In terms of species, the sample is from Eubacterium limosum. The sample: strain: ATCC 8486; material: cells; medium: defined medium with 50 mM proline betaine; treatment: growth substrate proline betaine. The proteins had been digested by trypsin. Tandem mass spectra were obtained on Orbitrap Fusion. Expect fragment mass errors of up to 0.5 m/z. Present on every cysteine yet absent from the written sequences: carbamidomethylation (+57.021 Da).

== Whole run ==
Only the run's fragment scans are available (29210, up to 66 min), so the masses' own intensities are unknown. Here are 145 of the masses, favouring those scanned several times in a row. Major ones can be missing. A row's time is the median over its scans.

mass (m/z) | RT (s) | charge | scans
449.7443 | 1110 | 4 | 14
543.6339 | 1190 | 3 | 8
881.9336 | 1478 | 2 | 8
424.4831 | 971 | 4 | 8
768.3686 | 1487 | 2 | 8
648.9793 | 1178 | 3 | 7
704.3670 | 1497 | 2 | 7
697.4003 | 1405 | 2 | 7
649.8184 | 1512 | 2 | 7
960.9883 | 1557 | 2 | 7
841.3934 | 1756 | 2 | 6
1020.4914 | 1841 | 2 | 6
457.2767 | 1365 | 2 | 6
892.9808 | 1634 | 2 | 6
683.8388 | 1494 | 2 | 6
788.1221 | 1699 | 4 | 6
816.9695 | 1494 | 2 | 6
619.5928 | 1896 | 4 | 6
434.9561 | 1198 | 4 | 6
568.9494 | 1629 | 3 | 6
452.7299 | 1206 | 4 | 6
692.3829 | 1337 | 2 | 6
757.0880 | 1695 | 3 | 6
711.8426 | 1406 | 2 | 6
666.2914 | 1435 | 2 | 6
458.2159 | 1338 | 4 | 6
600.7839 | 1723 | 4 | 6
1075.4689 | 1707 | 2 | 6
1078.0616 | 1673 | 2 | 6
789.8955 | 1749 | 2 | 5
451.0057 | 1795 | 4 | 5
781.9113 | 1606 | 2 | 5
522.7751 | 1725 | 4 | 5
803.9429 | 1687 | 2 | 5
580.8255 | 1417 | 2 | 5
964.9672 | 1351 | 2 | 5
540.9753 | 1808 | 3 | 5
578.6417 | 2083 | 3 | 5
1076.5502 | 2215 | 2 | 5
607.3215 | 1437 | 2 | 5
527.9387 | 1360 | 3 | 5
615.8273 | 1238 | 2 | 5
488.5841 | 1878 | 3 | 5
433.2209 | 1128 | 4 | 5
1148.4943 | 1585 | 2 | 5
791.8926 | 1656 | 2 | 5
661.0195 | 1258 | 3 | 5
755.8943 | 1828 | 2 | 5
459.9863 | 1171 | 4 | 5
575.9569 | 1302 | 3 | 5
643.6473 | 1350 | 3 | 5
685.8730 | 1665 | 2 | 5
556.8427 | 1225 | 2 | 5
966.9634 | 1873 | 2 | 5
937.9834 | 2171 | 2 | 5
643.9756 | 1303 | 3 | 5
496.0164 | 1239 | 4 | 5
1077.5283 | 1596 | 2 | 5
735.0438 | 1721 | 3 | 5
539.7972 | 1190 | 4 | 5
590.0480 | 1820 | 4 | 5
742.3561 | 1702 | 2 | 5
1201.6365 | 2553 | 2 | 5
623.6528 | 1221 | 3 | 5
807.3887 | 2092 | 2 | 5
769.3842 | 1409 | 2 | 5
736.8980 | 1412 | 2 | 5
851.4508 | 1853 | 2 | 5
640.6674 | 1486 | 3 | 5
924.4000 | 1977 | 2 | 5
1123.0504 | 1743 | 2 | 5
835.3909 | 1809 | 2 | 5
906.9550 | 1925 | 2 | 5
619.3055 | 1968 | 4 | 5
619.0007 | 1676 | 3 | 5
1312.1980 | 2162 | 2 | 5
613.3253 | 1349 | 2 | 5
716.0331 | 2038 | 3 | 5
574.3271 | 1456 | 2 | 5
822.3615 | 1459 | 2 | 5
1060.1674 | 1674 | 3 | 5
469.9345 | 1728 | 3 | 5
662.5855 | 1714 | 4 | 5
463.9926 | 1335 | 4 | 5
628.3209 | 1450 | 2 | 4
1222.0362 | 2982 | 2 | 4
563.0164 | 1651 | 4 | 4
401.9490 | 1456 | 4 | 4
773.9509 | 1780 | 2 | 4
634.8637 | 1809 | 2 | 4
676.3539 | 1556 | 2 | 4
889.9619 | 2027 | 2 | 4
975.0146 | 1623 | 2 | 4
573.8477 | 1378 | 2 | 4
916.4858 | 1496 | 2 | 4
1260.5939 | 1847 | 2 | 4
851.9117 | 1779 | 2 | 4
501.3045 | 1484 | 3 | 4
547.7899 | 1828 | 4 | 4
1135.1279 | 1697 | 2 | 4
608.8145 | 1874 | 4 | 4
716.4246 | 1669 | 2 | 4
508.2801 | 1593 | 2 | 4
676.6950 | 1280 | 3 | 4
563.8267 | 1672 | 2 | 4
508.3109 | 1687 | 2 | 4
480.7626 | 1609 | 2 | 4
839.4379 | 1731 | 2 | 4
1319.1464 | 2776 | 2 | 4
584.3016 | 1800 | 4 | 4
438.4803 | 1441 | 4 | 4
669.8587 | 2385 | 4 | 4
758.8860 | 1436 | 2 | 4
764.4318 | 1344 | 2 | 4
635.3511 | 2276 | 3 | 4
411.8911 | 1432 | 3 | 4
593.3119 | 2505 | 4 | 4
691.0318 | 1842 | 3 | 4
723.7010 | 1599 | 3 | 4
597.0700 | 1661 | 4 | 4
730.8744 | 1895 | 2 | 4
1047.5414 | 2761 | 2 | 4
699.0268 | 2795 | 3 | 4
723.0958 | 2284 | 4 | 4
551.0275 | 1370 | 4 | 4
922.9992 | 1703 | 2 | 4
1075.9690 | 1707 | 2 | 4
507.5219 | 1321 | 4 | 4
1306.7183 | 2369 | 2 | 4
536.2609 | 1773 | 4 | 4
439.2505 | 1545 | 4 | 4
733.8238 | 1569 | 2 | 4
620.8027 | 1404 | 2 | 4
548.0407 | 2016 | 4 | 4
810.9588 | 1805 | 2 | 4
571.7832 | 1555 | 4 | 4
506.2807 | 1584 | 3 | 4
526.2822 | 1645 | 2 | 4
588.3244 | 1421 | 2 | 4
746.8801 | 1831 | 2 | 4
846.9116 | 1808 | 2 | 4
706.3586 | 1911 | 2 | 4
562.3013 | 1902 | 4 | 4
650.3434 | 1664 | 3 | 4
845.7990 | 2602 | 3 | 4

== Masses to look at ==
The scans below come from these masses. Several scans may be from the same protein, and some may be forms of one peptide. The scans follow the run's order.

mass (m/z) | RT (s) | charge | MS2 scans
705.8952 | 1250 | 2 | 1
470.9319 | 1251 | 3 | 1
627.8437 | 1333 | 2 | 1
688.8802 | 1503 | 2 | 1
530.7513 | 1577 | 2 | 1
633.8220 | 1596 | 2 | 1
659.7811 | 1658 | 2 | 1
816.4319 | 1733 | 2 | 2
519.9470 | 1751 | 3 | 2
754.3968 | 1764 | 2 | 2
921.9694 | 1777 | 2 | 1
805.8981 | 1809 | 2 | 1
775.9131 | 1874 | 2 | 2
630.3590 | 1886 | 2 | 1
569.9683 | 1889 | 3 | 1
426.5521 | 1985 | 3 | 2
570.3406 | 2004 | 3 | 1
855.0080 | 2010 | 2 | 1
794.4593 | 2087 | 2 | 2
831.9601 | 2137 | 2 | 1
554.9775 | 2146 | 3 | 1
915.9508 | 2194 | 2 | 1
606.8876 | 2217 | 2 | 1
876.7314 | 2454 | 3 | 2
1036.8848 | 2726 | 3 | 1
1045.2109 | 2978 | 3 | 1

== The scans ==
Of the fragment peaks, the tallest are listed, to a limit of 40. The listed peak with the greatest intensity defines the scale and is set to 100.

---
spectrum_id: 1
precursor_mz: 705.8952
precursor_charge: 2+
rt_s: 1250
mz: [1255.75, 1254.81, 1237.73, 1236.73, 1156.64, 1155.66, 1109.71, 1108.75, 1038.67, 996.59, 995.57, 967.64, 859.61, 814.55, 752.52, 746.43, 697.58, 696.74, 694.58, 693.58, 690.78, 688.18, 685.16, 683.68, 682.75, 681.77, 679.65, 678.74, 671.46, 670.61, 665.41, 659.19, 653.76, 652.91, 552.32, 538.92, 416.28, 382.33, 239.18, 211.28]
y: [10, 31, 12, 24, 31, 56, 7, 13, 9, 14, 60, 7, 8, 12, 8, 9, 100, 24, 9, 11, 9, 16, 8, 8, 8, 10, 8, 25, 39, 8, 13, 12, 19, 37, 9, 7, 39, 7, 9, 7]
Peak annotations: 416.28 [y3 +LQR], 746.43 [y7], 859.61 [y8 +L], 1155.66 [y11 +PAQ], 1254.81 [y12 +V], 552.32 [b5], 665.41 [b6 +L], 752.52 [b7 +S], 995.57 [b10 +GGE], 1108.75 [b11 +L], 1236.73 [b12 +Q], 239.18 [b2-NH3], 967.64 [a10], 696.74 [p-H2O++], 996.59 [b10 isotope], 1109.71 [b11 isotope], 1156.64 [y11 isotope], 1255.75 [y12 isotope]
First choice: RVPAQLSGGELQR
Assignment confidence: near certain
Competing matches: none in contention
Source protein: ABC transporter ATP-binding protein (B2M23_01775, A0AAC9QRE3)

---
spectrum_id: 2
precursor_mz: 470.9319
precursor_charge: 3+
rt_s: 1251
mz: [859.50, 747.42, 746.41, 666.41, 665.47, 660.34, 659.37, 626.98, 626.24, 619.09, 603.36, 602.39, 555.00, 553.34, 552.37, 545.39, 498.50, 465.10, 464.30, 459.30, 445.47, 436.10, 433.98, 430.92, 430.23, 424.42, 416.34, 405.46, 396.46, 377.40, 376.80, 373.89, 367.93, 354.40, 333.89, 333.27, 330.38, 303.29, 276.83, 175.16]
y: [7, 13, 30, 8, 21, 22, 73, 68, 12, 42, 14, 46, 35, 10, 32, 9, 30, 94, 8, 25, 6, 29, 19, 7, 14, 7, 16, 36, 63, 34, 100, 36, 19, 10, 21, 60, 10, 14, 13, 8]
Same neutral mass as scan 1, at another charge and at about the same time. Shared peaks include scan 1's b5, b6, y3, y7 and y8.
Peak annotations: 175.16 [y1 +R], 303.29 [y2 +Q], 416.34 [y3 +L], 545.39 [y4 +E], 602.39 [y5 +G], 659.37 [y6 +G], 330.38 [y6++], 746.41 [y7 +S], 373.89 [y7++], 859.50 [y8 +L], 430.23 [y8++], 424.42 [b4], 552.37 [b5 +Q], 276.83 [b5++], 665.47 [b6 +L], 333.27 [b6++], 376.80 [b7++ +S], 405.46 [b8++ +G], 433.98 [b9++ +G], 498.50 [b10++ +E], 555.00 [b11++ +L], 619.09 [b12++ +Q], 367.93 [b7-H2O++], 396.46 [b8-H2O++], 465.10 [p-H2O+++], 553.34 [b5 isotope], 603.36 [y5 isotope], 660.34 [y6 isotope], 666.41 [b6 isotope], 747.42 [y7 isotope]
First choice: RVPAQLSGGELQR
Assignment confidence: near certain
Competing matches: none in contention
Source protein: ABC transporter ATP-binding protein (B2M23_01775, A0AAC9QRE3)

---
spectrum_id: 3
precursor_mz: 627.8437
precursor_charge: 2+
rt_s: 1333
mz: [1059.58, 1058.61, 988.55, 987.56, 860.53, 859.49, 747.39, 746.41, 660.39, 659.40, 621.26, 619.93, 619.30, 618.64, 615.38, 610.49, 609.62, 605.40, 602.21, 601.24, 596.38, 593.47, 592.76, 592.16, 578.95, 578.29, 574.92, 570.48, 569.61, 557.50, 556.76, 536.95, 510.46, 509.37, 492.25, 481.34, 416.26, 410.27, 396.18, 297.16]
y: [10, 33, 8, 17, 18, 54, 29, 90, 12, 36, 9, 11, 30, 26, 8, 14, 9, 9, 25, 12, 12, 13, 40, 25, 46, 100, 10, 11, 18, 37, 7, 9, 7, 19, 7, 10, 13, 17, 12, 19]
Against scan 2, the neutral mass is about 156.10 Da lighter. The peaks in common include that scan's y3, y5, y6, y7 and y8. Shifted by that mass: scan 2's b5 to 396.18 (b4 here), b6 to 509.37 (b5 here).
Peak annotations: 416.26 [y3 +LQR], 602.21 [y5 +GE], 659.40 [y6 +G], 746.41 [y7 +S], 859.49 [y8 +L], 987.56 [y9 +Q], 1058.61 [y10 +A], 396.18 [b4], 509.37 [b5 +L], 596.38 [b6 +S], 492.25 [b5-NH3], 481.34 [a5], 578.29 [y11++ or b6-H2O], 619.30 [p-H2O++], 510.46 [b5 isotope], 660.39 [y6 isotope], 747.39 [y7 isotope], 860.53 [y8 isotope], 988.55 [y9 isotope], 1059.58 [y10 isotope]
First choice: VPAQLSGGELQR
Assignment confidence: near certain
Competing matches: none in contention
Source protein: ABC transporter ATP-binding protein (B2M23_01775, A0AAC9QRE3)

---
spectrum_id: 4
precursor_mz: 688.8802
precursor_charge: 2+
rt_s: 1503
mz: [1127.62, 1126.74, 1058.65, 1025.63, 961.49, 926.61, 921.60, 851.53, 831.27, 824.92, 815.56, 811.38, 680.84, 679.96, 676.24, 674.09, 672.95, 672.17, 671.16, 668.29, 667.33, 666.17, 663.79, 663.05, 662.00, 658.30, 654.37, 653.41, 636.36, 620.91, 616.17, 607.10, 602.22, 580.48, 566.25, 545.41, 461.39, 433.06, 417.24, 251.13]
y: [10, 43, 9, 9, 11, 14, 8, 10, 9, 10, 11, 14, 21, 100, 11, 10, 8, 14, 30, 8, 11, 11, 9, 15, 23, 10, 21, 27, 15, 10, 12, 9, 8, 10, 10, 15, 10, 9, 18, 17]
Peak annotations: 811.38 [y7], 926.61 [y8 +D], 1025.63 [y9 +V], 1126.74 [y10 +T], 251.13 [b2 +HL], 566.25 [b5 +TVD], 921.60 [b8 +EIL], 461.39 [b8++], 1058.65 [b9 +H], 580.48 [b10++ +T], 433.06 [b4-H2O], 679.96 [p-H2O++], 1127.62 [y10 isotope]
First choice: HLTVDEILHTAK
Assignment confidence: near certain
Competing matches: none in contention
Source protein: B12-binding domain-containing radical SAM protein (B2M23_05570, A0AAC9QSV6)

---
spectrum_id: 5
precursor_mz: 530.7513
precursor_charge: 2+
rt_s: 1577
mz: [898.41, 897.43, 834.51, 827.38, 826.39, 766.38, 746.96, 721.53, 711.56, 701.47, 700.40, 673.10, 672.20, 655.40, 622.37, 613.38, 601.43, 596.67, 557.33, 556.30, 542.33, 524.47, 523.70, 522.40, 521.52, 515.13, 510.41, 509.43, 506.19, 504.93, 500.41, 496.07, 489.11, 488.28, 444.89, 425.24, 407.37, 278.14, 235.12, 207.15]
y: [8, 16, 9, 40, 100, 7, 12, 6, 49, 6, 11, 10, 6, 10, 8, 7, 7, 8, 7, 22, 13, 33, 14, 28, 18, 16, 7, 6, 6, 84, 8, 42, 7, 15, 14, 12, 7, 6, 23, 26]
Peak annotations: 278.14 [y2 +MK], 425.24 [y3 +F], 556.30 [y4 +M], 655.40 [y5 +V], 826.39 [y7 +GN], 897.43 [y8 +A], 235.12 [b2 +YA], 407.37 [y3-H2O], 488.28 [b5-NH3], 766.38 [b7-NH3], 207.15 [a2], 557.33 [y4 isotope], 827.38 [y7 isotope], 898.41 [y8 isotope]
First choice: YAGNVMFMK
Assignment confidence: near certain
Competing matches: none in contention
Source protein: Transcriptional regulator (B2M23_07315, A0AAC9QT81)

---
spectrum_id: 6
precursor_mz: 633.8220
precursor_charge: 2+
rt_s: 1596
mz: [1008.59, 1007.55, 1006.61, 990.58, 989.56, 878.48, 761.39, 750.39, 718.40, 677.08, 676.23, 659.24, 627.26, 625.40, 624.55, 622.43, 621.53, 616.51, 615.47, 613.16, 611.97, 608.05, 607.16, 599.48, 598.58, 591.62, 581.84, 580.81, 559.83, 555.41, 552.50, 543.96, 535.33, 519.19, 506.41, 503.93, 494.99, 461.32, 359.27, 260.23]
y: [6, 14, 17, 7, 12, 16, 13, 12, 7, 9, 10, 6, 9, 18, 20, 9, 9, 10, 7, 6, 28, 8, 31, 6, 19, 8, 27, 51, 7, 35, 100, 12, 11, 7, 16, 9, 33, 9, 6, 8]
Peak annotations: 260.23 [y2 +LK], 359.27 [y3 +V], 506.41 [y4 +F], 621.53 [y5 +D], 750.39 [y6 +E], 878.48 [y7 +Q], 1006.61 [y8 +Q], 503.93 [y8++], 552.50 [y9++ +P], 761.39 [b6], 1007.55 [b8 +FV], 494.99 [y8-H2O++], 989.56 [y8-NH3 or b8-H2O], 1008.59 [b8 isotope]
First choice: YPQQEDFVLK
Assignment confidence: near certain
Competing matches: none in contention
Source protein: ABC transporter ATP-binding protein (B2M23_01775, A0AAC9QRE3)

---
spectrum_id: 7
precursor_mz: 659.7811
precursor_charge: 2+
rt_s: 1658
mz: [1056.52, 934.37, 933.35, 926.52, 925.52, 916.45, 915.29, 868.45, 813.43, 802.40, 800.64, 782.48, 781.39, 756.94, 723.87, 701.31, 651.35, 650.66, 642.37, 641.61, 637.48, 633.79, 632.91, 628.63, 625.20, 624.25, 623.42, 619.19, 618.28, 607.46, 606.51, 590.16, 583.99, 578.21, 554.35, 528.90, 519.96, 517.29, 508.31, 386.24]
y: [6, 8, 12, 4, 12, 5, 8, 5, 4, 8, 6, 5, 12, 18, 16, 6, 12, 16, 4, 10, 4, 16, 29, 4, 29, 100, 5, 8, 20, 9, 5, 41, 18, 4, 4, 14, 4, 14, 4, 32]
Peak annotations: 386.24 [y3 +PNR], 517.29 [y4 +M], 618.28 [y5 +T], 781.39 [y6 +Y], 868.45 [y7 +S], 925.52 [y8 +G], 1056.52 [y9 +M], 528.90 [y9++], 701.31 [b6], 802.40 [b7 +T], 933.35 [b8 +M], 915.29 [b8-H2O], 650.66 [p-H2O++], 619.19 [y5 isotope], 782.48 [y6 isotope], 916.45 [b8-H2O isotope], 926.52 [y8 isotope], 934.37 [b8 isotope]
First choice: FDMGSYTMPNR
Assignment confidence: near certain
Competing matches: none in contention
Source protein: B12-binding domain-containing radical SAM protein (B2M23_05570, A0AAC9QSV6)

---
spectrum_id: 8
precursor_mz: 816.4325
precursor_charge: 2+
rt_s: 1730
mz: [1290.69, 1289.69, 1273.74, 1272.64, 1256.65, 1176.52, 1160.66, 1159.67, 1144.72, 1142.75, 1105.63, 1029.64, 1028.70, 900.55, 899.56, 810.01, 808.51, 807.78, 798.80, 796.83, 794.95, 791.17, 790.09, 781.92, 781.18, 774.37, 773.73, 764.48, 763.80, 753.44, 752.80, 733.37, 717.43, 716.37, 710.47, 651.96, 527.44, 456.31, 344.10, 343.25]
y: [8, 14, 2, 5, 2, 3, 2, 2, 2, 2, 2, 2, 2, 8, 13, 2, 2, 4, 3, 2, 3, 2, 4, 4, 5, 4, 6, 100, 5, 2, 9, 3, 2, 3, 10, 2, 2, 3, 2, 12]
Peak annotations: 343.25 [y3 +PAR], 456.31 [y4 +L], 527.44 [y5 +A], 899.56 [y8 +PFQ], 1028.70 [y9 +E], 1142.75 [y10 +N], 1256.65 [y11 +N], 710.47 [y12++ +Y], 733.37 [b6], 1105.63 [b9 +PFQ], 1176.52 [b10 +A], 1289.69 [b11 +L], 716.37 [b6-NH3], 1159.67 [b10-NH3], 1272.64 [b11-NH3], 900.55 [y8 isotope], 1029.64 [y9 isotope], 1273.74 [b11-NH3 isotope], 1290.69 [b11 isotope]
First choice: VLYNNEPFQALPAR
Assignment confidence: near certain
Competing matches: none in contention
Source protein: ABC transporter ATP-binding protein (B2M23_01775, A0AAC9QRE3)

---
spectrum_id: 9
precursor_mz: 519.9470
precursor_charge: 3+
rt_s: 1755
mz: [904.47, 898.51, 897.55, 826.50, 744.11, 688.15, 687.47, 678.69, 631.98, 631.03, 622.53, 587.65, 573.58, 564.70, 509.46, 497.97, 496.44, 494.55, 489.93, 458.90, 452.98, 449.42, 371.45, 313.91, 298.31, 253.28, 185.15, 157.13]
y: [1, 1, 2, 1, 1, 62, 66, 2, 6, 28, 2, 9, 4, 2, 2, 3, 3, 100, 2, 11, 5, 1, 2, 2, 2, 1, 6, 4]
Peak annotations: 371.45 [y7++], 904.47 [y8 +Y], 509.46 [y9++ +I], 573.58 [y10++ +Q], 631.03 [y11++ +D], 687.47 [y12++ +I], 458.90 [y12+++], 185.15 [b2 +AL], 157.13 [a2]
First choice: ALIDQIYDIHAASK
Assignment confidence: near certain
Competing matches: none in contention
Source protein: B12-binding domain-containing radical SAM protein (B2M23_05570, A0AAC9QSV6)

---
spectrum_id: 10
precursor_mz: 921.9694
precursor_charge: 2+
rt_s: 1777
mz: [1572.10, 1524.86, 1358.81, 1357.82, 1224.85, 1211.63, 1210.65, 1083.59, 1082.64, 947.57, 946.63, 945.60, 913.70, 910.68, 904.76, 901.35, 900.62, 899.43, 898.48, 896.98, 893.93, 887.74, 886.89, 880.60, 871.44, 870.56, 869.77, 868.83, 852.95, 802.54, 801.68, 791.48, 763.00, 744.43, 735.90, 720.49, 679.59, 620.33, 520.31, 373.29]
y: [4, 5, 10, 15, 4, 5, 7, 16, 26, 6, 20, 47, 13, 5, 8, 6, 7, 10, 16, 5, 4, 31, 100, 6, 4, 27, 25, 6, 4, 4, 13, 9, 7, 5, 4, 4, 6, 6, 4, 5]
Peak annotations: 620.33 [y5], 945.60 [y8 +PEV], 1082.64 [y9 +H], 1210.65 [y10 +Q], 1357.82 [y11 +F], 679.59 [y11++], 735.90 [y12++ +I], 801.68 [y13++ +M], 373.29 [b3 +IQM], 898.48 [b7], 744.43 [b6-NH3], 880.60 [b7-H2O], 870.56 [a7], 899.43 [b7 isotope], 946.63 [y8 isotope], 1083.59 [y9 isotope], 1211.63 [y10 isotope], 1358.81 [y11 isotope]
First choice: IQMIFQHPEVSFNPR
Assignment confidence: near certain
Competing matches: none in contention
Source protein: ABC transporter ATP-binding protein (B2M23_01775, A0AAC9QRE3)

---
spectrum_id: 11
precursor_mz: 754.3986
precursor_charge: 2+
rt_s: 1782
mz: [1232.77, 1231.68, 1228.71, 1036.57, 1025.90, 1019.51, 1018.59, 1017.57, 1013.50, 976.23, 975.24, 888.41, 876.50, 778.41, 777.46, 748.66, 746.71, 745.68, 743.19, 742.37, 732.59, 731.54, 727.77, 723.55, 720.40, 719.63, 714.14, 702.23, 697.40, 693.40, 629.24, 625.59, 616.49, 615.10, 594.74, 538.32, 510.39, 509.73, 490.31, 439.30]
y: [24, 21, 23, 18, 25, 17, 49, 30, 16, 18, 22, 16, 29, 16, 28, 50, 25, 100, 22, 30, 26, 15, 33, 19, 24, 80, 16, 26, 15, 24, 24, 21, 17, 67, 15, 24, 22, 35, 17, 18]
Peak annotations: 490.31 [y4], 702.23 [y6 +VI], 888.41 [y8 +EG], 1017.57 [y9 +E], 509.73 [y9++], 1231.68 [y11 +TI], 616.49 [y11++], 1018.59 [b9], 742.37 [y7-NH3], 731.54 [b6-H2O], 1228.71 [b11-H2O], 745.68 [p-H2O++], 1019.51 [b9 isotope]
First choice: IYTIEEGVIVEDK
Assignment confidence: near certain
Competing matches: none in contention
Source protein: ABC transporter ATP-binding protein (B2M23_01775, A0AAC9QRE3)

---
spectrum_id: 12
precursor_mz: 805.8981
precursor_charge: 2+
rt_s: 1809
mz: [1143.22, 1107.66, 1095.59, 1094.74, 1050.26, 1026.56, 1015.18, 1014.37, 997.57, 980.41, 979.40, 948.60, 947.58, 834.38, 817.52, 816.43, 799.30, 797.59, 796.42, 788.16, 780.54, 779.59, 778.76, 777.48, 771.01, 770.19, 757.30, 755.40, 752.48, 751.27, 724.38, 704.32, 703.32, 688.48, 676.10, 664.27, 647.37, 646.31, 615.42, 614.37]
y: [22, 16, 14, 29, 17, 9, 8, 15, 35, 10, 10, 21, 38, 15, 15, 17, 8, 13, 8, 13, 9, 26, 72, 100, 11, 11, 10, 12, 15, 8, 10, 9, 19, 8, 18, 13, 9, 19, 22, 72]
Peak annotations: 614.37 [y5], 777.48 [y6 +Y], 947.58 [y8 +GI], 1094.74 [y9 +F], 676.10 [y12++ +AGQ], 664.27 [b6], 834.38 [b8 +GI], 997.57 [b9 +Y], 646.31 [b6-H2O], 703.32 [b7-H2O], 816.43 [b8-H2O], 979.40 [b9-H2O], 980.41 [b9-NH3], 615.42 [y5 isotope], 948.60 [y8 isotope], 1095.59 [y9 isotope]
First choice: EMAGQFGIYPEQLK
Assignment confidence: very likely
Competing matches: none in contention
Source protein: ABC transporter ATP-binding protein (B2M23_01775, A0AAC9QRE3)

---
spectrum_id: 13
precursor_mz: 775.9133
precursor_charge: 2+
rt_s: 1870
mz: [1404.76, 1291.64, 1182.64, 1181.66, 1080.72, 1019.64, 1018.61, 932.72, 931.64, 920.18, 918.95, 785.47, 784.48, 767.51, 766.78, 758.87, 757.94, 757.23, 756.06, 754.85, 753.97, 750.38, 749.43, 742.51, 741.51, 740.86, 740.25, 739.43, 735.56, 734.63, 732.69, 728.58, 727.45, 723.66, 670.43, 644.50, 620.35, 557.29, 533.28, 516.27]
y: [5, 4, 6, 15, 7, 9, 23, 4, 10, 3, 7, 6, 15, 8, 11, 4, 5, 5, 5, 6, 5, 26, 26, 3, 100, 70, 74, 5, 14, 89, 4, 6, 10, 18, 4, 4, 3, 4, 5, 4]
Peak annotations: 670.43 [y6], 727.45 [y7 +G], 784.48 [y8 +G], 931.64 [y9 +F], 1018.61 [y10 +S], 1181.66 [y11 +Y], 533.28 [b5], 620.35 [b6 +S], 1291.64 [b13], 1404.76 [b14 +L], 516.27 [b5-NH3], 749.43 [b7-H2O], 750.38 [b7-NH3], 739.43 [a7], 766.78 [p-H2O++], 728.58 [y7 isotope], 785.47 [y8 isotope], 932.72 [y9 isotope], 1019.64 [y10 isotope], 1182.64 [y11 isotope]
First choice: LNAAYSFGGPELALK
Assignment confidence: near certain
Competing matches: none in contention
Source protein: Transcriptional regulator (B2M23_07315, A0AAC9QT81)

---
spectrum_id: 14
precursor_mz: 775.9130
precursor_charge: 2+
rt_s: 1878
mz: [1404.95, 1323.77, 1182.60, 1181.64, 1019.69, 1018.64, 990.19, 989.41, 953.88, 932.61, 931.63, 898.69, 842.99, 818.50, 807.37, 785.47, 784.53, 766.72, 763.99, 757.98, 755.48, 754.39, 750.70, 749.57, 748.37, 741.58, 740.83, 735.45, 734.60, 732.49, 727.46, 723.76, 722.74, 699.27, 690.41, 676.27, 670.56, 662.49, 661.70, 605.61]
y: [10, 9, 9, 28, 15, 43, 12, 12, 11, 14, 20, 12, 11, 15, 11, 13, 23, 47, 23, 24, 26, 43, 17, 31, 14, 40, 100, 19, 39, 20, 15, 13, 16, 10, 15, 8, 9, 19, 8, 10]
Same precursor as scan 13 and at about the same time. The peaks in common include scan 13's y6, y7, y8, y9, y10 and y11.
Peak annotations: 670.56 [y6], 727.46 [y7 +G], 784.53 [y8 +G], 931.63 [y9 +F], 1018.64 [y10 +S], 1181.64 [y11 +Y], 1323.77 [y13 +AA], 662.49 [y13++], 807.37 [b8-NH3], 766.72 [p-H2O++], 785.47 [y8 isotope], 932.61 [y9 isotope], 1019.69 [y10 isotope], 1182.60 [y11 isotope]
First choice: LNAAYSFGGPELALK
Assignment confidence: near certain
Competing matches: none in contention
Source protein: Transcriptional regulator (B2M23_07315, A0AAC9QT81)

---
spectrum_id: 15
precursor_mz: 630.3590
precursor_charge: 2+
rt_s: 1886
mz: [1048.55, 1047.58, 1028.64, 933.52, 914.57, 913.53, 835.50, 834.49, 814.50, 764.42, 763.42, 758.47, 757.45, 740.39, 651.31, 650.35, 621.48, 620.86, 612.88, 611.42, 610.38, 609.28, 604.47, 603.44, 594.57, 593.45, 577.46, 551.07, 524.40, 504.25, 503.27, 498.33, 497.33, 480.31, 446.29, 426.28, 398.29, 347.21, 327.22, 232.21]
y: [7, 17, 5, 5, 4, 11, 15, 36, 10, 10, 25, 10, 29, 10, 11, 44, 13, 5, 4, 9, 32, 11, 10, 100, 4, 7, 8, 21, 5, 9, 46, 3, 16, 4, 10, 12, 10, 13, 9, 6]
Peak annotations: 232.21 [y2 +GR], 347.21 [y3 +D], 446.29 [y4 +V], 503.27 [y5 +G], 650.35 [y6 +F], 763.42 [y7 +I], 834.49 [y8 +A], 933.52 [y9 +V], 1047.58 [y10 +N], 524.40 [y10++], 327.22 [b3 +IVN], 426.28 [b4 +V], 497.33 [b5 +A], 610.38 [b6 +I], 757.45 [b7 +F], 814.50 [b8 +G], 913.53 [b9 +V], 1028.64 [b10 +D], 480.31 [b5-NH3], 593.45 [b6-NH3], 740.39 [b7-NH3], 398.29 [a4], 621.48 [p-H2O++], 498.33 [b5 isotope], 504.25 [y5 isotope], 611.42 [b6 isotope], 651.31 [y6 isotope], 758.47 [b7 isotope], 764.42 [y7 isotope], 835.50 [y8 isotope], 914.57 [b9 isotope], 1048.55 [y10 isotope]
First choice: IVNVAIFGVDGR
Assignment confidence: near certain
Competing matches: none in contention
Source protein: Transcriptional regulator (B2M23_07315, A0AAC9QT81)

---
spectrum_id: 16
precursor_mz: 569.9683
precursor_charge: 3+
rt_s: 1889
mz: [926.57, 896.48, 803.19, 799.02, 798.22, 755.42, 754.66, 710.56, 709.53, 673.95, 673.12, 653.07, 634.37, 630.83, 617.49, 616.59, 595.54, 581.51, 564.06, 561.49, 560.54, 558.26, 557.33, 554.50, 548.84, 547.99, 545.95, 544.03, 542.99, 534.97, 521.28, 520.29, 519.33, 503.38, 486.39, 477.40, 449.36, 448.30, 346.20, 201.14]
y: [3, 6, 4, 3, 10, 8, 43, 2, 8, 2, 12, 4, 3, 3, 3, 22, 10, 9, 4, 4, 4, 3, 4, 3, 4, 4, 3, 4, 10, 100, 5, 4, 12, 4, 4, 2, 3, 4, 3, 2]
Peak annotations: 448.30 [y3 +LCR], 519.33 [y4 +A], 486.39 [y8++], 542.99 [y9++ +I], 616.59 [y10++ +F], 673.12 [y11++ +L], 754.66 [y12++ +Y], 798.22 [y13++ +S], 201.14 [b2 +LS], 545.95 [b9++], 595.54 [b10++ +V], 630.83 [b11++ +A], 346.20 [b3-H2O], 709.53 [a6], 520.29 [y4 isotope]
First choice: LSYLFITHDVALCR
Assignment confidence: near certain
Competing matches: none in contention
Source protein: ABC transporter ATP-binding protein (B2M23_01775, A0AAC9QRE3)

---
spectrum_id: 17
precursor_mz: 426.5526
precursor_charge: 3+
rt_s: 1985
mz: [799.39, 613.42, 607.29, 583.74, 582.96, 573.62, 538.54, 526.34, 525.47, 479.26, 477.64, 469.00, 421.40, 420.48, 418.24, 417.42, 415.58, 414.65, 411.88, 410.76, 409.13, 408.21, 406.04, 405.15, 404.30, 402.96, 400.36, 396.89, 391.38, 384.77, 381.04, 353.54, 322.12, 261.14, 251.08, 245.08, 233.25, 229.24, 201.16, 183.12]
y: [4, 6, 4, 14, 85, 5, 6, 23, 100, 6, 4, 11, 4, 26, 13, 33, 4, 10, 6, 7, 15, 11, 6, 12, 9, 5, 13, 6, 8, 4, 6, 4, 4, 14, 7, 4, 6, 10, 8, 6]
Peak annotations: 322.12 [y2 +FR], 613.42 [y5 +SGF], 799.39 [y6 +W], 400.36 [y6++], 469.00 [y7++ +H], 525.47 [y8++ +I], 582.96 [y9++ +D], 229.24 [b2 +LD], 479.26 [b4 +IH], 405.15 [b7++ +WSG], 391.38 [y6-H2O++], 201.16 [a2]
First choice: LDIHWSGFFR
Assignment confidence: near certain
Competing matches: none in contention
Source protein: B12-binding domain-containing radical SAM protein (B2M23_05570, A0AAC9QSV6)

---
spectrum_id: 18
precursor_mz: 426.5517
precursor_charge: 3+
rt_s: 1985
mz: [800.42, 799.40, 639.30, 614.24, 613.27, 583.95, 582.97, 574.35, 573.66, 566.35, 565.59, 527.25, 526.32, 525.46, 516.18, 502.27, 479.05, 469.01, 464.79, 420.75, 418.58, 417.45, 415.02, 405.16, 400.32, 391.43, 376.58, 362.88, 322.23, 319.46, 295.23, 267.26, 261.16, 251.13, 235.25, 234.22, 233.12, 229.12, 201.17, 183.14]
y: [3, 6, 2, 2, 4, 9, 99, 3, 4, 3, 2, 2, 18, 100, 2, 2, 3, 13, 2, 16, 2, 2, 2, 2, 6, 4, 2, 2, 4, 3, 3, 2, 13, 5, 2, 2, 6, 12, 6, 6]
Same precursor as scan 17 and at about the same time. Shared peaks include scan 17's b7++, y2, y5, y6, y6++, y7++, y8++ and y9++.
Peak annotations: 322.23 [y2 +FR], 526.32 [y4 +GF], 613.27 [y5 +S], 799.40 [y6 +W], 400.32 [y6++], 469.01 [y7++ +H], 525.46 [y8++ +I], 582.97 [y9++ +D], 229.12 [b2 +LD], 405.16 [b7++], 201.17 [a2], 420.75 [p-H2O+++], 527.25 [y4 isotope], 614.24 [y5 isotope], 800.42 [y6 isotope]
First choice: LDIHWSGFFR
Assignment confidence: near certain
Competing matches: none in contention
Source protein: B12-binding domain-containing radical SAM protein (B2M23_05570, A0AAC9QSV6)

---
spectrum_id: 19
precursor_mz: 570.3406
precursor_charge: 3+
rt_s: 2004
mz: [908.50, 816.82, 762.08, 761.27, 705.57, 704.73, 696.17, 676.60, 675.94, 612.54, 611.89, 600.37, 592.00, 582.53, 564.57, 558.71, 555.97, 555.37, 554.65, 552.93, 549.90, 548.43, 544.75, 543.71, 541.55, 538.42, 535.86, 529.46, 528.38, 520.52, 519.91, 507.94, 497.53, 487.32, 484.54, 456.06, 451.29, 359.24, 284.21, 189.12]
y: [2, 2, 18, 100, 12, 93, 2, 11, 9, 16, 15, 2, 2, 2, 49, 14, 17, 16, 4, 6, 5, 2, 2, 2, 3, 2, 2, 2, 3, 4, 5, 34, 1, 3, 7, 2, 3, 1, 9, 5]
Peak annotations: 528.38 [y5], 484.54 [y9++], 519.91 [y10++ +A], 555.37 [y11++ +A], 611.89 [y12++ +I], 675.94 [y13++ +Q], 451.29 [y13+++], 704.73 [y14++ +G], 761.27 [y15++ +L], 507.94 [y15+++], 541.55 [y16+++ +T], 189.12 [b2 +ST], 487.32 [b5 +LGQ], 600.37 [b6 +I], 284.21 [b3-H2O], 564.57 [p-H2O+++], 529.46 [y5 isotope]
First choice: STLGQIAAGLLRPVQGK
Assignment confidence: near certain
Competing matches: none in contention
Source protein: ABC transporter ATP-binding protein (B2M23_01775, A0AAC9QRE3)

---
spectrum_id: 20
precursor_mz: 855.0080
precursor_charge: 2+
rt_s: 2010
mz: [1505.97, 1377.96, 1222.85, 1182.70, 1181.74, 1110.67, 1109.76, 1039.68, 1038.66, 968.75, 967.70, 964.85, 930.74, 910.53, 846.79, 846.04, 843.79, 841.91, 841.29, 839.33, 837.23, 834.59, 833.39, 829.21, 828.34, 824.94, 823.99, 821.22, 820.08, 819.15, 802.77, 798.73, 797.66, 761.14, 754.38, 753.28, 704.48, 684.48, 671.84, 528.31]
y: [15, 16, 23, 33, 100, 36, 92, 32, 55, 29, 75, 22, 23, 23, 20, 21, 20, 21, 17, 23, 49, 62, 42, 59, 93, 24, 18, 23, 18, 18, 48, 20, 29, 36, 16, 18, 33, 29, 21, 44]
Same neutral mass as scan 19, at another charge and at about the same time. The peaks in common include that scan's y5, y14++ and y15++.
Peak annotations: 528.31 [y5], 684.48 [y6 +R], 797.66 [y7 +L], 910.53 [y8 +L], 967.70 [y9 +G], 1038.66 [y10 +A], 1109.76 [y11 +A], 1222.85 [y12 +I], 704.48 [y14++ +GQ], 761.14 [y15++ +L], 1181.74 [b12], 1377.96 [b14 +PV], 1505.97 [b15 +Q], 846.04 [p-H2O++], 968.75 [y9 isotope], 1039.68 [y10 isotope], 1110.67 [y11 isotope], 1182.70 [b12 isotope]
First choice: STLGQIAAGLLRPVQGK
Assignment confidence: near certain
Competing matches: none in contention
Source protein: ABC transporter ATP-binding protein (B2M23_01775, A0AAC9QRE3)

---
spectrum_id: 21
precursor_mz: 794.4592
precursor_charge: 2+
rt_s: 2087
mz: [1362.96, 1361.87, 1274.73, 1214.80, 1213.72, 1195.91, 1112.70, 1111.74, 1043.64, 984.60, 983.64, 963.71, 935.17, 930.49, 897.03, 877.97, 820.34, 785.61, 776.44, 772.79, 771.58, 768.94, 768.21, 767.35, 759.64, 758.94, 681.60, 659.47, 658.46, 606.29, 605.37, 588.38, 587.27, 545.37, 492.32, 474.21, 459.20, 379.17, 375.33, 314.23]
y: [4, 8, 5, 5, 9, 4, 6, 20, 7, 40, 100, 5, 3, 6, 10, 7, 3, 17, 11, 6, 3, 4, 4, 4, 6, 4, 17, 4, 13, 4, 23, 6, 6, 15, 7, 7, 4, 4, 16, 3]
Peak annotations: 375.33 [y3 +SLR], 545.37 [y5 +GI], 658.46 [y6 +I], 771.58 [y7 +I], 983.64 [y9 +PD], 492.32 [y9++], 1111.74 [y10 +Q], 1274.73 [y11 +Y], 1361.87 [y12 +S], 681.60 [y12++], 314.23 [b3 +LLS], 605.37 [b5 +YQ], 930.49 [b8 +PDI], 1043.64 [b9 +I], 1213.72 [b11 +GI], 459.20 [b4-H2O], 587.27 [b5-H2O], 785.61 [p-H2O++], 606.29 [b5 isotope], 659.47 [y6 isotope], 984.60 [y9 isotope], 1112.70 [y10 isotope], 1214.80 [b11 isotope], 1362.96 [y12 isotope]
First choice: LLSYQPDIIGISLR
Assignment confidence: near certain
Competing matches: none in contention
Source protein: B12-binding domain-containing radical SAM protein (B2M23_05570, A0AAC9QSV6)

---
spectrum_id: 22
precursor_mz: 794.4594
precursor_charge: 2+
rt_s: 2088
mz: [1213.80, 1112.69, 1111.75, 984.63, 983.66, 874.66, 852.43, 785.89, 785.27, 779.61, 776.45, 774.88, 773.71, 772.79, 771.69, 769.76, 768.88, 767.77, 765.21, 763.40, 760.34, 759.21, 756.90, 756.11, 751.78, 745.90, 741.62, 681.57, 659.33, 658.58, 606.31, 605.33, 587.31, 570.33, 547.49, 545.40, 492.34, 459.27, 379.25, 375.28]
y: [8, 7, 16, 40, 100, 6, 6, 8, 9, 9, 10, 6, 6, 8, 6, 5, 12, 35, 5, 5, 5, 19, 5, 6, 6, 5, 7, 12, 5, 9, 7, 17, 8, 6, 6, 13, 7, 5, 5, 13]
The same precursor as scan 21 and at about the same time. Recurring here: that scan's y3, y5, y6, y7, y9, y9++, y10 and y12++.
Peak annotations: 375.28 [y3 +SLR], 545.40 [y5 +GI], 658.58 [y6 +I], 771.69 [y7 +I], 983.66 [y9 +PD], 492.34 [y9++], 1111.75 [y10 +Q], 681.57 [y12++ +SY], 605.33 [b5], 1213.80 [b11], 459.27 [b4-H2O], 587.31 [b5-H2O], 785.27 [p-H2O++], 606.31 [b5 isotope], 984.63 [y9 isotope], 1112.69 [y10 isotope]
First choice: LLSYQPDIIGISLR
Assignment confidence: near certain
Competing matches: none in contention
Source protein: B12-binding domain-containing radical SAM protein (B2M23_05570, A0AAC9QSV6)

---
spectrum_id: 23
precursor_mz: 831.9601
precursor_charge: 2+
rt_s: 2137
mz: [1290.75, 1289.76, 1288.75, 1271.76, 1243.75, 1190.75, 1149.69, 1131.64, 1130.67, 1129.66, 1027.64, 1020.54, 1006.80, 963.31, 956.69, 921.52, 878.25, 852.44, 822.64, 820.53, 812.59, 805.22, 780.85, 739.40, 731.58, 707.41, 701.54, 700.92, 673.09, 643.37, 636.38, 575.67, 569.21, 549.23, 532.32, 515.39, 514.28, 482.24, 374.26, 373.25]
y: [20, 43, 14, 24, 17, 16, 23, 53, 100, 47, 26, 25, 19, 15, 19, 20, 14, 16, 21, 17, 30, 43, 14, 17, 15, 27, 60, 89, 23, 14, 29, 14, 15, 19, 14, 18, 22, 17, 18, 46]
Peak annotations: 549.23 [y4], 636.38 [y5 +S], 707.41 [y6 +A], 820.53 [y7 +L], 921.52 [y8 +T], 1020.54 [y9 +V], 1190.75 [y11 +GI], 700.92 [y13++ +PI], 643.37 [b6], 956.69 [b9 +VTL], 1027.64 [b10 +A], 532.32 [y4-NH3]
First choice: VYPIGIVTLASCIEK
Assignment confidence: near certain
Competing matches: none in contention
Source protein: B12-binding domain-containing radical SAM protein (B2M23_05570, A0AAC9QSV6)

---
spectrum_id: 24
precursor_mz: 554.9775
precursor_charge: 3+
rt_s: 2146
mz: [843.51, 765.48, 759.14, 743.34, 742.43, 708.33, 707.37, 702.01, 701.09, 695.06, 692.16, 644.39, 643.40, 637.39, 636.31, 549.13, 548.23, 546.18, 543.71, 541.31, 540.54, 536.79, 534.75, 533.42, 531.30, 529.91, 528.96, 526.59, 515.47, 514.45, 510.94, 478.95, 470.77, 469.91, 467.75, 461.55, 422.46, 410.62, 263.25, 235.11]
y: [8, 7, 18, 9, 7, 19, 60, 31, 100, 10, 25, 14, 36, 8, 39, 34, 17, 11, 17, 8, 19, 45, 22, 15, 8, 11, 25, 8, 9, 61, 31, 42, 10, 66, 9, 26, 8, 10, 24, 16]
The same neutral mass as scan 23, in a different charge state and at about the same time. Recurring here: scan 23's b6, y5, y6 and y13++.
Peak annotations: 636.31 [y5], 707.37 [y6 +A], 410.62 [y7++ +L], 461.55 [y8++ +T], 510.94 [y9++ +V], 701.09 [y13++], 263.25 [b2 +VY], 643.40 [b6], 742.43 [b7 +V], 843.51 [b8 +T], 422.46 [b8++], 478.95 [b9++ +L], 514.45 [b10++ +A], 759.14 [b14++], 531.30 [y4-H2O], 469.91 [b9-H2O++], 235.11 [a2], 637.39 [y5 isotope], 644.39 [b6 isotope], 708.33 [y6 isotope]
First choice: VYPIGIVTLASCIEK
Assignment confidence: near certain
Competing matches: none in contention
Source protein: B12-binding domain-containing radical SAM protein (B2M23_05570, A0AAC9QSV6)

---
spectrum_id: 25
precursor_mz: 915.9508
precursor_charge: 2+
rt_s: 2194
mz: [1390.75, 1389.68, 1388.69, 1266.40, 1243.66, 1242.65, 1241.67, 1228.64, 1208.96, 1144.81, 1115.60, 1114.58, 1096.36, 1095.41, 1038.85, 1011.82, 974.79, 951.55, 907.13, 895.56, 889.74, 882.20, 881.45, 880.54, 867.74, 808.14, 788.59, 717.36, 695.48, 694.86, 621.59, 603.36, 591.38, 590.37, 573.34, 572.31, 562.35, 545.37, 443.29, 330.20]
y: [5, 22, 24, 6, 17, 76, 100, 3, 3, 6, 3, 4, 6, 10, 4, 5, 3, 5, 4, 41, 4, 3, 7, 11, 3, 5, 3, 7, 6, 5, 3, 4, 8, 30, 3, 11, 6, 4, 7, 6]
Peak annotations: 603.36 [y5], 717.36 [y6 +N], 880.54 [y7 +Y], 1241.67 [y10 +PTY], 621.59 [y10++], 1388.69 [y11 +F], 694.86 [y11++], 808.14 [y13++ +LL], 330.20 [b3 +TDL], 443.29 [b4 +L], 590.37 [b5 +F], 788.59 [b7 +PT], 951.55 [b8 +Y], 1114.58 [b9 +Y], 1228.64 [b10 +N], 572.31 [b5-H2O], 562.35 [a5], 907.13 [p-H2O++], 573.34 [b5-H2O isotope], 591.38 [b5 isotope], 881.45 [y7 isotope], 1115.60 [b9 isotope], 1242.65 [y10 isotope], 1389.68 [y11 isotope]
First choice: TDLLFPTYYNPDPFK
Assignment confidence: near certain
Competing matches: none in contention
Source protein: B12-binding domain-containing radical SAM protein (B2M23_05570, A0AAC9QSV6)

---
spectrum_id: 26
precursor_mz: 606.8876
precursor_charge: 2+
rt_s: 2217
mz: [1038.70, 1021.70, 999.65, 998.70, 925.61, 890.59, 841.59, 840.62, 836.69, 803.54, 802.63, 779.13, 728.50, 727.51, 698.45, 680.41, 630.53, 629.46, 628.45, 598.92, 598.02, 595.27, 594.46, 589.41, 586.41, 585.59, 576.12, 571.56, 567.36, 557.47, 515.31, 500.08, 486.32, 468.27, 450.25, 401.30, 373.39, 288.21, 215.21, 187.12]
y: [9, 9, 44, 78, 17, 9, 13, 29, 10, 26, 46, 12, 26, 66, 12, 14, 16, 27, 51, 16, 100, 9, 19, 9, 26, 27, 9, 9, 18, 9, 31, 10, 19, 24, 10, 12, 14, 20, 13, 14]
Peak annotations: 288.21 [y2 +IR], 401.30 [y3 +L], 515.31 [y4 +N], 628.45 [y5 +L], 727.51 [y6 +V], 840.62 [y7 +I], 998.70 [y9 +GT], 500.08 [y9++], 215.21 [b2 +TI], 373.39 [b4 +GT], 486.32 [b5 +I], 698.45 [b7 +VL], 925.61 [b9 +NL], 1038.70 [b10 +I], 468.27 [b5-H2O], 567.36 [b6-H2O], 680.41 [b7-H2O], 1021.70 [b10-NH3], 187.12 [a2], 598.02 [p-H2O++], 629.46 [y5 isotope], 728.50 [y6 isotope], 841.59 [y7 isotope], 999.65 [y9 isotope]
First choice: TIGTIVLNLIR
Assignment confidence: near certain
Competing matches: none in contention
Source protein: B12-binding domain-containing radical SAM protein (B2M23_05570, A0AAC9QSV6)

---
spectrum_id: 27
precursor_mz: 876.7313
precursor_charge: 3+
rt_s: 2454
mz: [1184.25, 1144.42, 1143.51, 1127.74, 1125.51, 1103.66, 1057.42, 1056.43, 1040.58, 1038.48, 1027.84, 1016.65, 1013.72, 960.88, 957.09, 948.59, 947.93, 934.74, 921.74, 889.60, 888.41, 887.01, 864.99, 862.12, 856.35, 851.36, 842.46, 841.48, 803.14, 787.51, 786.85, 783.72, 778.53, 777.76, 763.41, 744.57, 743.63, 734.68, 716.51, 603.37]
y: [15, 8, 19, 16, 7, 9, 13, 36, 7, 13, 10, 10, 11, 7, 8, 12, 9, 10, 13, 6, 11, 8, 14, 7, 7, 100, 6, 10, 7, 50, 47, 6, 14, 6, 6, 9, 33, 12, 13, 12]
Peak annotations: 603.37 [y5], 716.51 [y6 +L], 787.51 [y7 +A], 888.41 [y8 +T], 1016.65 [y9 +Q], 1103.66 [y10 +S], 743.63 [y14++], 786.85 [y15++ +S], 887.01 [y17++ +SL], 960.88 [y18++ +F], 1040.58 [y19++ +C], 856.35 [b7], 1056.43 [b9 +SL], 1143.51 [b10 +S], 763.41 [b14++], 921.74 [b17++ +SQT], 957.09 [b18++ +A], 1013.72 [b19++ +L], 1127.74 [b21++ +DI], 1184.25 [b22++ +L], 1038.48 [b9-H2O], 1125.51 [b10-H2O], 862.12 [b16-H2O++], 947.93 [b18-H2O++], 889.60 [y8 isotope], 1057.42 [b9 isotope], 1144.42 [b10 isotope]
First choice: DSGCECFSLSPDGLSQTALDILDK
Assignment confidence: very likely
Competing matches: none in contention
Source protein: B12-binding domain-containing radical SAM protein (B2M23_05570, A0AAC9QSV6)

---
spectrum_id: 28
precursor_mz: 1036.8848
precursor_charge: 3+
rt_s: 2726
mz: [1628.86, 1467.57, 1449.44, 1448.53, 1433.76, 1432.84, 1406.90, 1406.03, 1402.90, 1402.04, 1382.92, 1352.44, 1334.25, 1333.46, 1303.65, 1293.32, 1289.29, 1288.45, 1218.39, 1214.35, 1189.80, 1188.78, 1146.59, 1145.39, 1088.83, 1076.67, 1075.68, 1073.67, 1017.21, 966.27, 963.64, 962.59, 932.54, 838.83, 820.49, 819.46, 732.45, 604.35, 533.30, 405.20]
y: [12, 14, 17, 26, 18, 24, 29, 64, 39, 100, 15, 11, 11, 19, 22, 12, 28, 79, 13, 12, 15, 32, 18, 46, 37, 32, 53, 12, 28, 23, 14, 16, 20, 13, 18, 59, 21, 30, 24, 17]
Peak annotations: 405.20 [y3 +VMR], 533.30 [y4 +Q], 604.35 [y5 +A], 732.45 [y6 +Q], 819.46 [y7 +S], 932.54 [y8 +I], 1146.59 [y10 +DV], 838.83 [y15++], 1017.21 [y18++ +LDE], 1073.67 [y19++ +I], 1406.03 [y25++], 962.59 [b9], 1075.68 [b10 +I], 1303.65 [b12 +LD], 1432.84 [b13 +E], 1088.83 [b20++], 1145.39 [b21++ +I], 1288.45 [b24++ +SQA], 1352.44 [b25++ +Q], 1402.04 [b26++ +V], 1467.57 [b27++ +M], 1188.78 [b11 or b22++], 820.49 [y7 isotope], 1076.67 [b10 isotope], 1433.76 [b13 isotope]
First choice: ALLPEPDILILDEPTSMLDVISQAQVMR isolated at M+1
Assignment confidence: very likely
Competing matches: none in contention
Source protein: ABC transporter ATP-binding protein (B2M23_01775, A0AAC9QRE3)

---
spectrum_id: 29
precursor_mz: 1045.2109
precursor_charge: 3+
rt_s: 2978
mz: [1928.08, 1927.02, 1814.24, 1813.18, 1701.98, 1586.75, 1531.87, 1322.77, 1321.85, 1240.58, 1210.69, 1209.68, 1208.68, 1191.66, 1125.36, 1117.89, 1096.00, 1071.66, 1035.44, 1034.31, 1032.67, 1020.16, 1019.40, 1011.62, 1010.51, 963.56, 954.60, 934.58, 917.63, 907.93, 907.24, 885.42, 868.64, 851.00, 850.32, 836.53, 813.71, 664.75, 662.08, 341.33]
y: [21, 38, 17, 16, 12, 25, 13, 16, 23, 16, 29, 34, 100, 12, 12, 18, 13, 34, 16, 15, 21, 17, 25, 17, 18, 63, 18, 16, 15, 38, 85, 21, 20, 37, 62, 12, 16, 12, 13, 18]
Peak annotations: 341.33 [y3 +PPK], 885.42 [y8], 1208.68 [y11 +PLL], 1321.85 [y12 +L], 1071.66 [b10], 1586.75 [b15], 850.32 [b16++ +I], 907.24 [b17++ +I], 963.56 [b18++ +L], 1125.36 [b21++ +PLL], 1191.66 [y11-NH3], 954.60 [b18-H2O++], 1209.68 [y11 isotope], 1322.77 [y12 isotope]
First choice: EFPEIDLGVAGEAEEIILPLLDSIDNPPK
Assignment confidence: toss-up
Competing matches: none in contention
Source protein: B12-binding domain-containing radical SAM protein (B2M23_05570, A0AAC9QSV6), if the peptide is right

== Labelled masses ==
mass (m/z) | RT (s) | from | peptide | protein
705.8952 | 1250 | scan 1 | RVPAQLSGGELQR | ABC transporter ATP-binding protein (A0AAC9QRE3)
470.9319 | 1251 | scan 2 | RVPAQLSGGELQR | ABC transporter ATP-binding protein (A0AAC9QRE3)
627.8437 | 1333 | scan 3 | VPAQLSGGELQR | ABC transporter ATP-binding protein (A0AAC9QRE3)
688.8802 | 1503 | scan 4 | HLTVDEILHTAK | B12-binding domain-containing radical SAM protein (A0AAC9QSV6)
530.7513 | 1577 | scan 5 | YAGNVMFMK | Transcriptional regulator (A0AAC9QT81)
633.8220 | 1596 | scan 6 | YPQQEDFVLK | ABC transporter ATP-binding protein (A0AAC9QRE3)
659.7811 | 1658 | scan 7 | FDMGSYTMPNR | B12-binding domain-containing radical SAM protein (A0AAC9QSV6)
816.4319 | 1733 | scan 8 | VLYNNEPFQALPAR | ABC transporter ATP-binding protein (A0AAC9QRE3)
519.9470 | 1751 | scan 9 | ALIDQIYDIHAASK | B12-binding domain-containing radical SAM protein (A0AAC9QSV6)
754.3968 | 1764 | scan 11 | IYTIEEGVIVEDK | ABC transporter ATP-binding protein (A0AAC9QRE3)
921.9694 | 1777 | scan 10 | IQMIFQHPEVSFNPR | ABC transporter ATP-binding protein (A0AAC9QRE3)
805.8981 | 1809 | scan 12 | EMAGQFGIYPEQLK | ABC transporter ATP-binding protein (A0AAC9QRE3)
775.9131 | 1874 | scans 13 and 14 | LNAAYSFGGPELALK | Transcriptional regulator (A0AAC9QT81)
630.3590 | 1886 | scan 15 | IVNVAIFGVDGR | Transcriptional regulator (A0AAC9QT81)
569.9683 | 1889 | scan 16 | LSYLFITHDVALCR | ABC transporter ATP-binding protein (A0AAC9QRE3)
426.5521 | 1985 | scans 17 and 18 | LDIHWSGFFR | B12-binding domain-containing radical SAM protein (A0AAC9QSV6)
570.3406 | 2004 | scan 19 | STLGQIAAGLLRPVQGK | ABC transporter ATP-binding protein (A0AAC9QRE3)
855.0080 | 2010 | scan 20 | STLGQIAAGLLRPVQGK | ABC transporter ATP-binding protein (A0AAC9QRE3)
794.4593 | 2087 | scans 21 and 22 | LLSYQPDIIGISLR | B12-binding domain-containing radical SAM protein (A0AAC9QSV6)
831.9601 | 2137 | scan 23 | VYPIGIVTLASCIEK | B12-binding domain-containing radical SAM protein (A0AAC9QSV6)
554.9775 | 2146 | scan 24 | VYPIGIVTLASCIEK | B12-binding domain-containing radical SAM protein (A0AAC9QSV6)
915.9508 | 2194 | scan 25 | TDLLFPTYYNPDPFK | B12-binding domain-containing radical SAM protein (A0AAC9QSV6)
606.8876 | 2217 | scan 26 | TIGTIVLNLIR | B12-binding domain-containing radical SAM protein (A0AAC9QSV6)
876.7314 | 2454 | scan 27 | DSGCECFSLSPDGLSQTALDILDK | B12-binding domain-containing radical SAM protein (A0AAC9QSV6)
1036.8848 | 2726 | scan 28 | ALLPEPDILILDEPTSMLDVISQAQVMR isolated at M+1 | ABC transporter ATP-binding protein (A0AAC9QRE3)
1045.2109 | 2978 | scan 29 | EFPEIDLGVAGEAEEIILPLLDSIDNPPK (uncertain) | B12-binding domain-containing radical SAM protein (A0AAC9QSV6), if the peptide is right

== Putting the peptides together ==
- Scans 1, 2, 3, 6, 8, 10, 11, 12, 16, 19, 20 and 28: 10 peptides of ABC transporter ATP-binding protein (B2M23_01775, A0AAC9QRE3). These scans cover residues 12-21, 44-74, 81-95, 120-146, 152-179, 190-203 and 209-221 of its 228 residues.
- Scans 4, 7, 9, 17, 18, 21, 22, 23, 24, 25, 26 and 27: 9 peptides of B12-binding domain-containing radical SAM protein (B2M23_05570, A0AAC9QSV6). These scans cover residues 20-34, 59-72, 170-180, 273-282, 296-331, 361-385 and 406-420 of its 441 residues. Scan 29 may belong here too.
- Scans 5, 13, 14 and 15: 3 peptides of Transcriptional regulator (B2M23_07315, A0AAC9QT81). These scans cover residues 133-144, 189-203 and 340-348 of its 412 residues.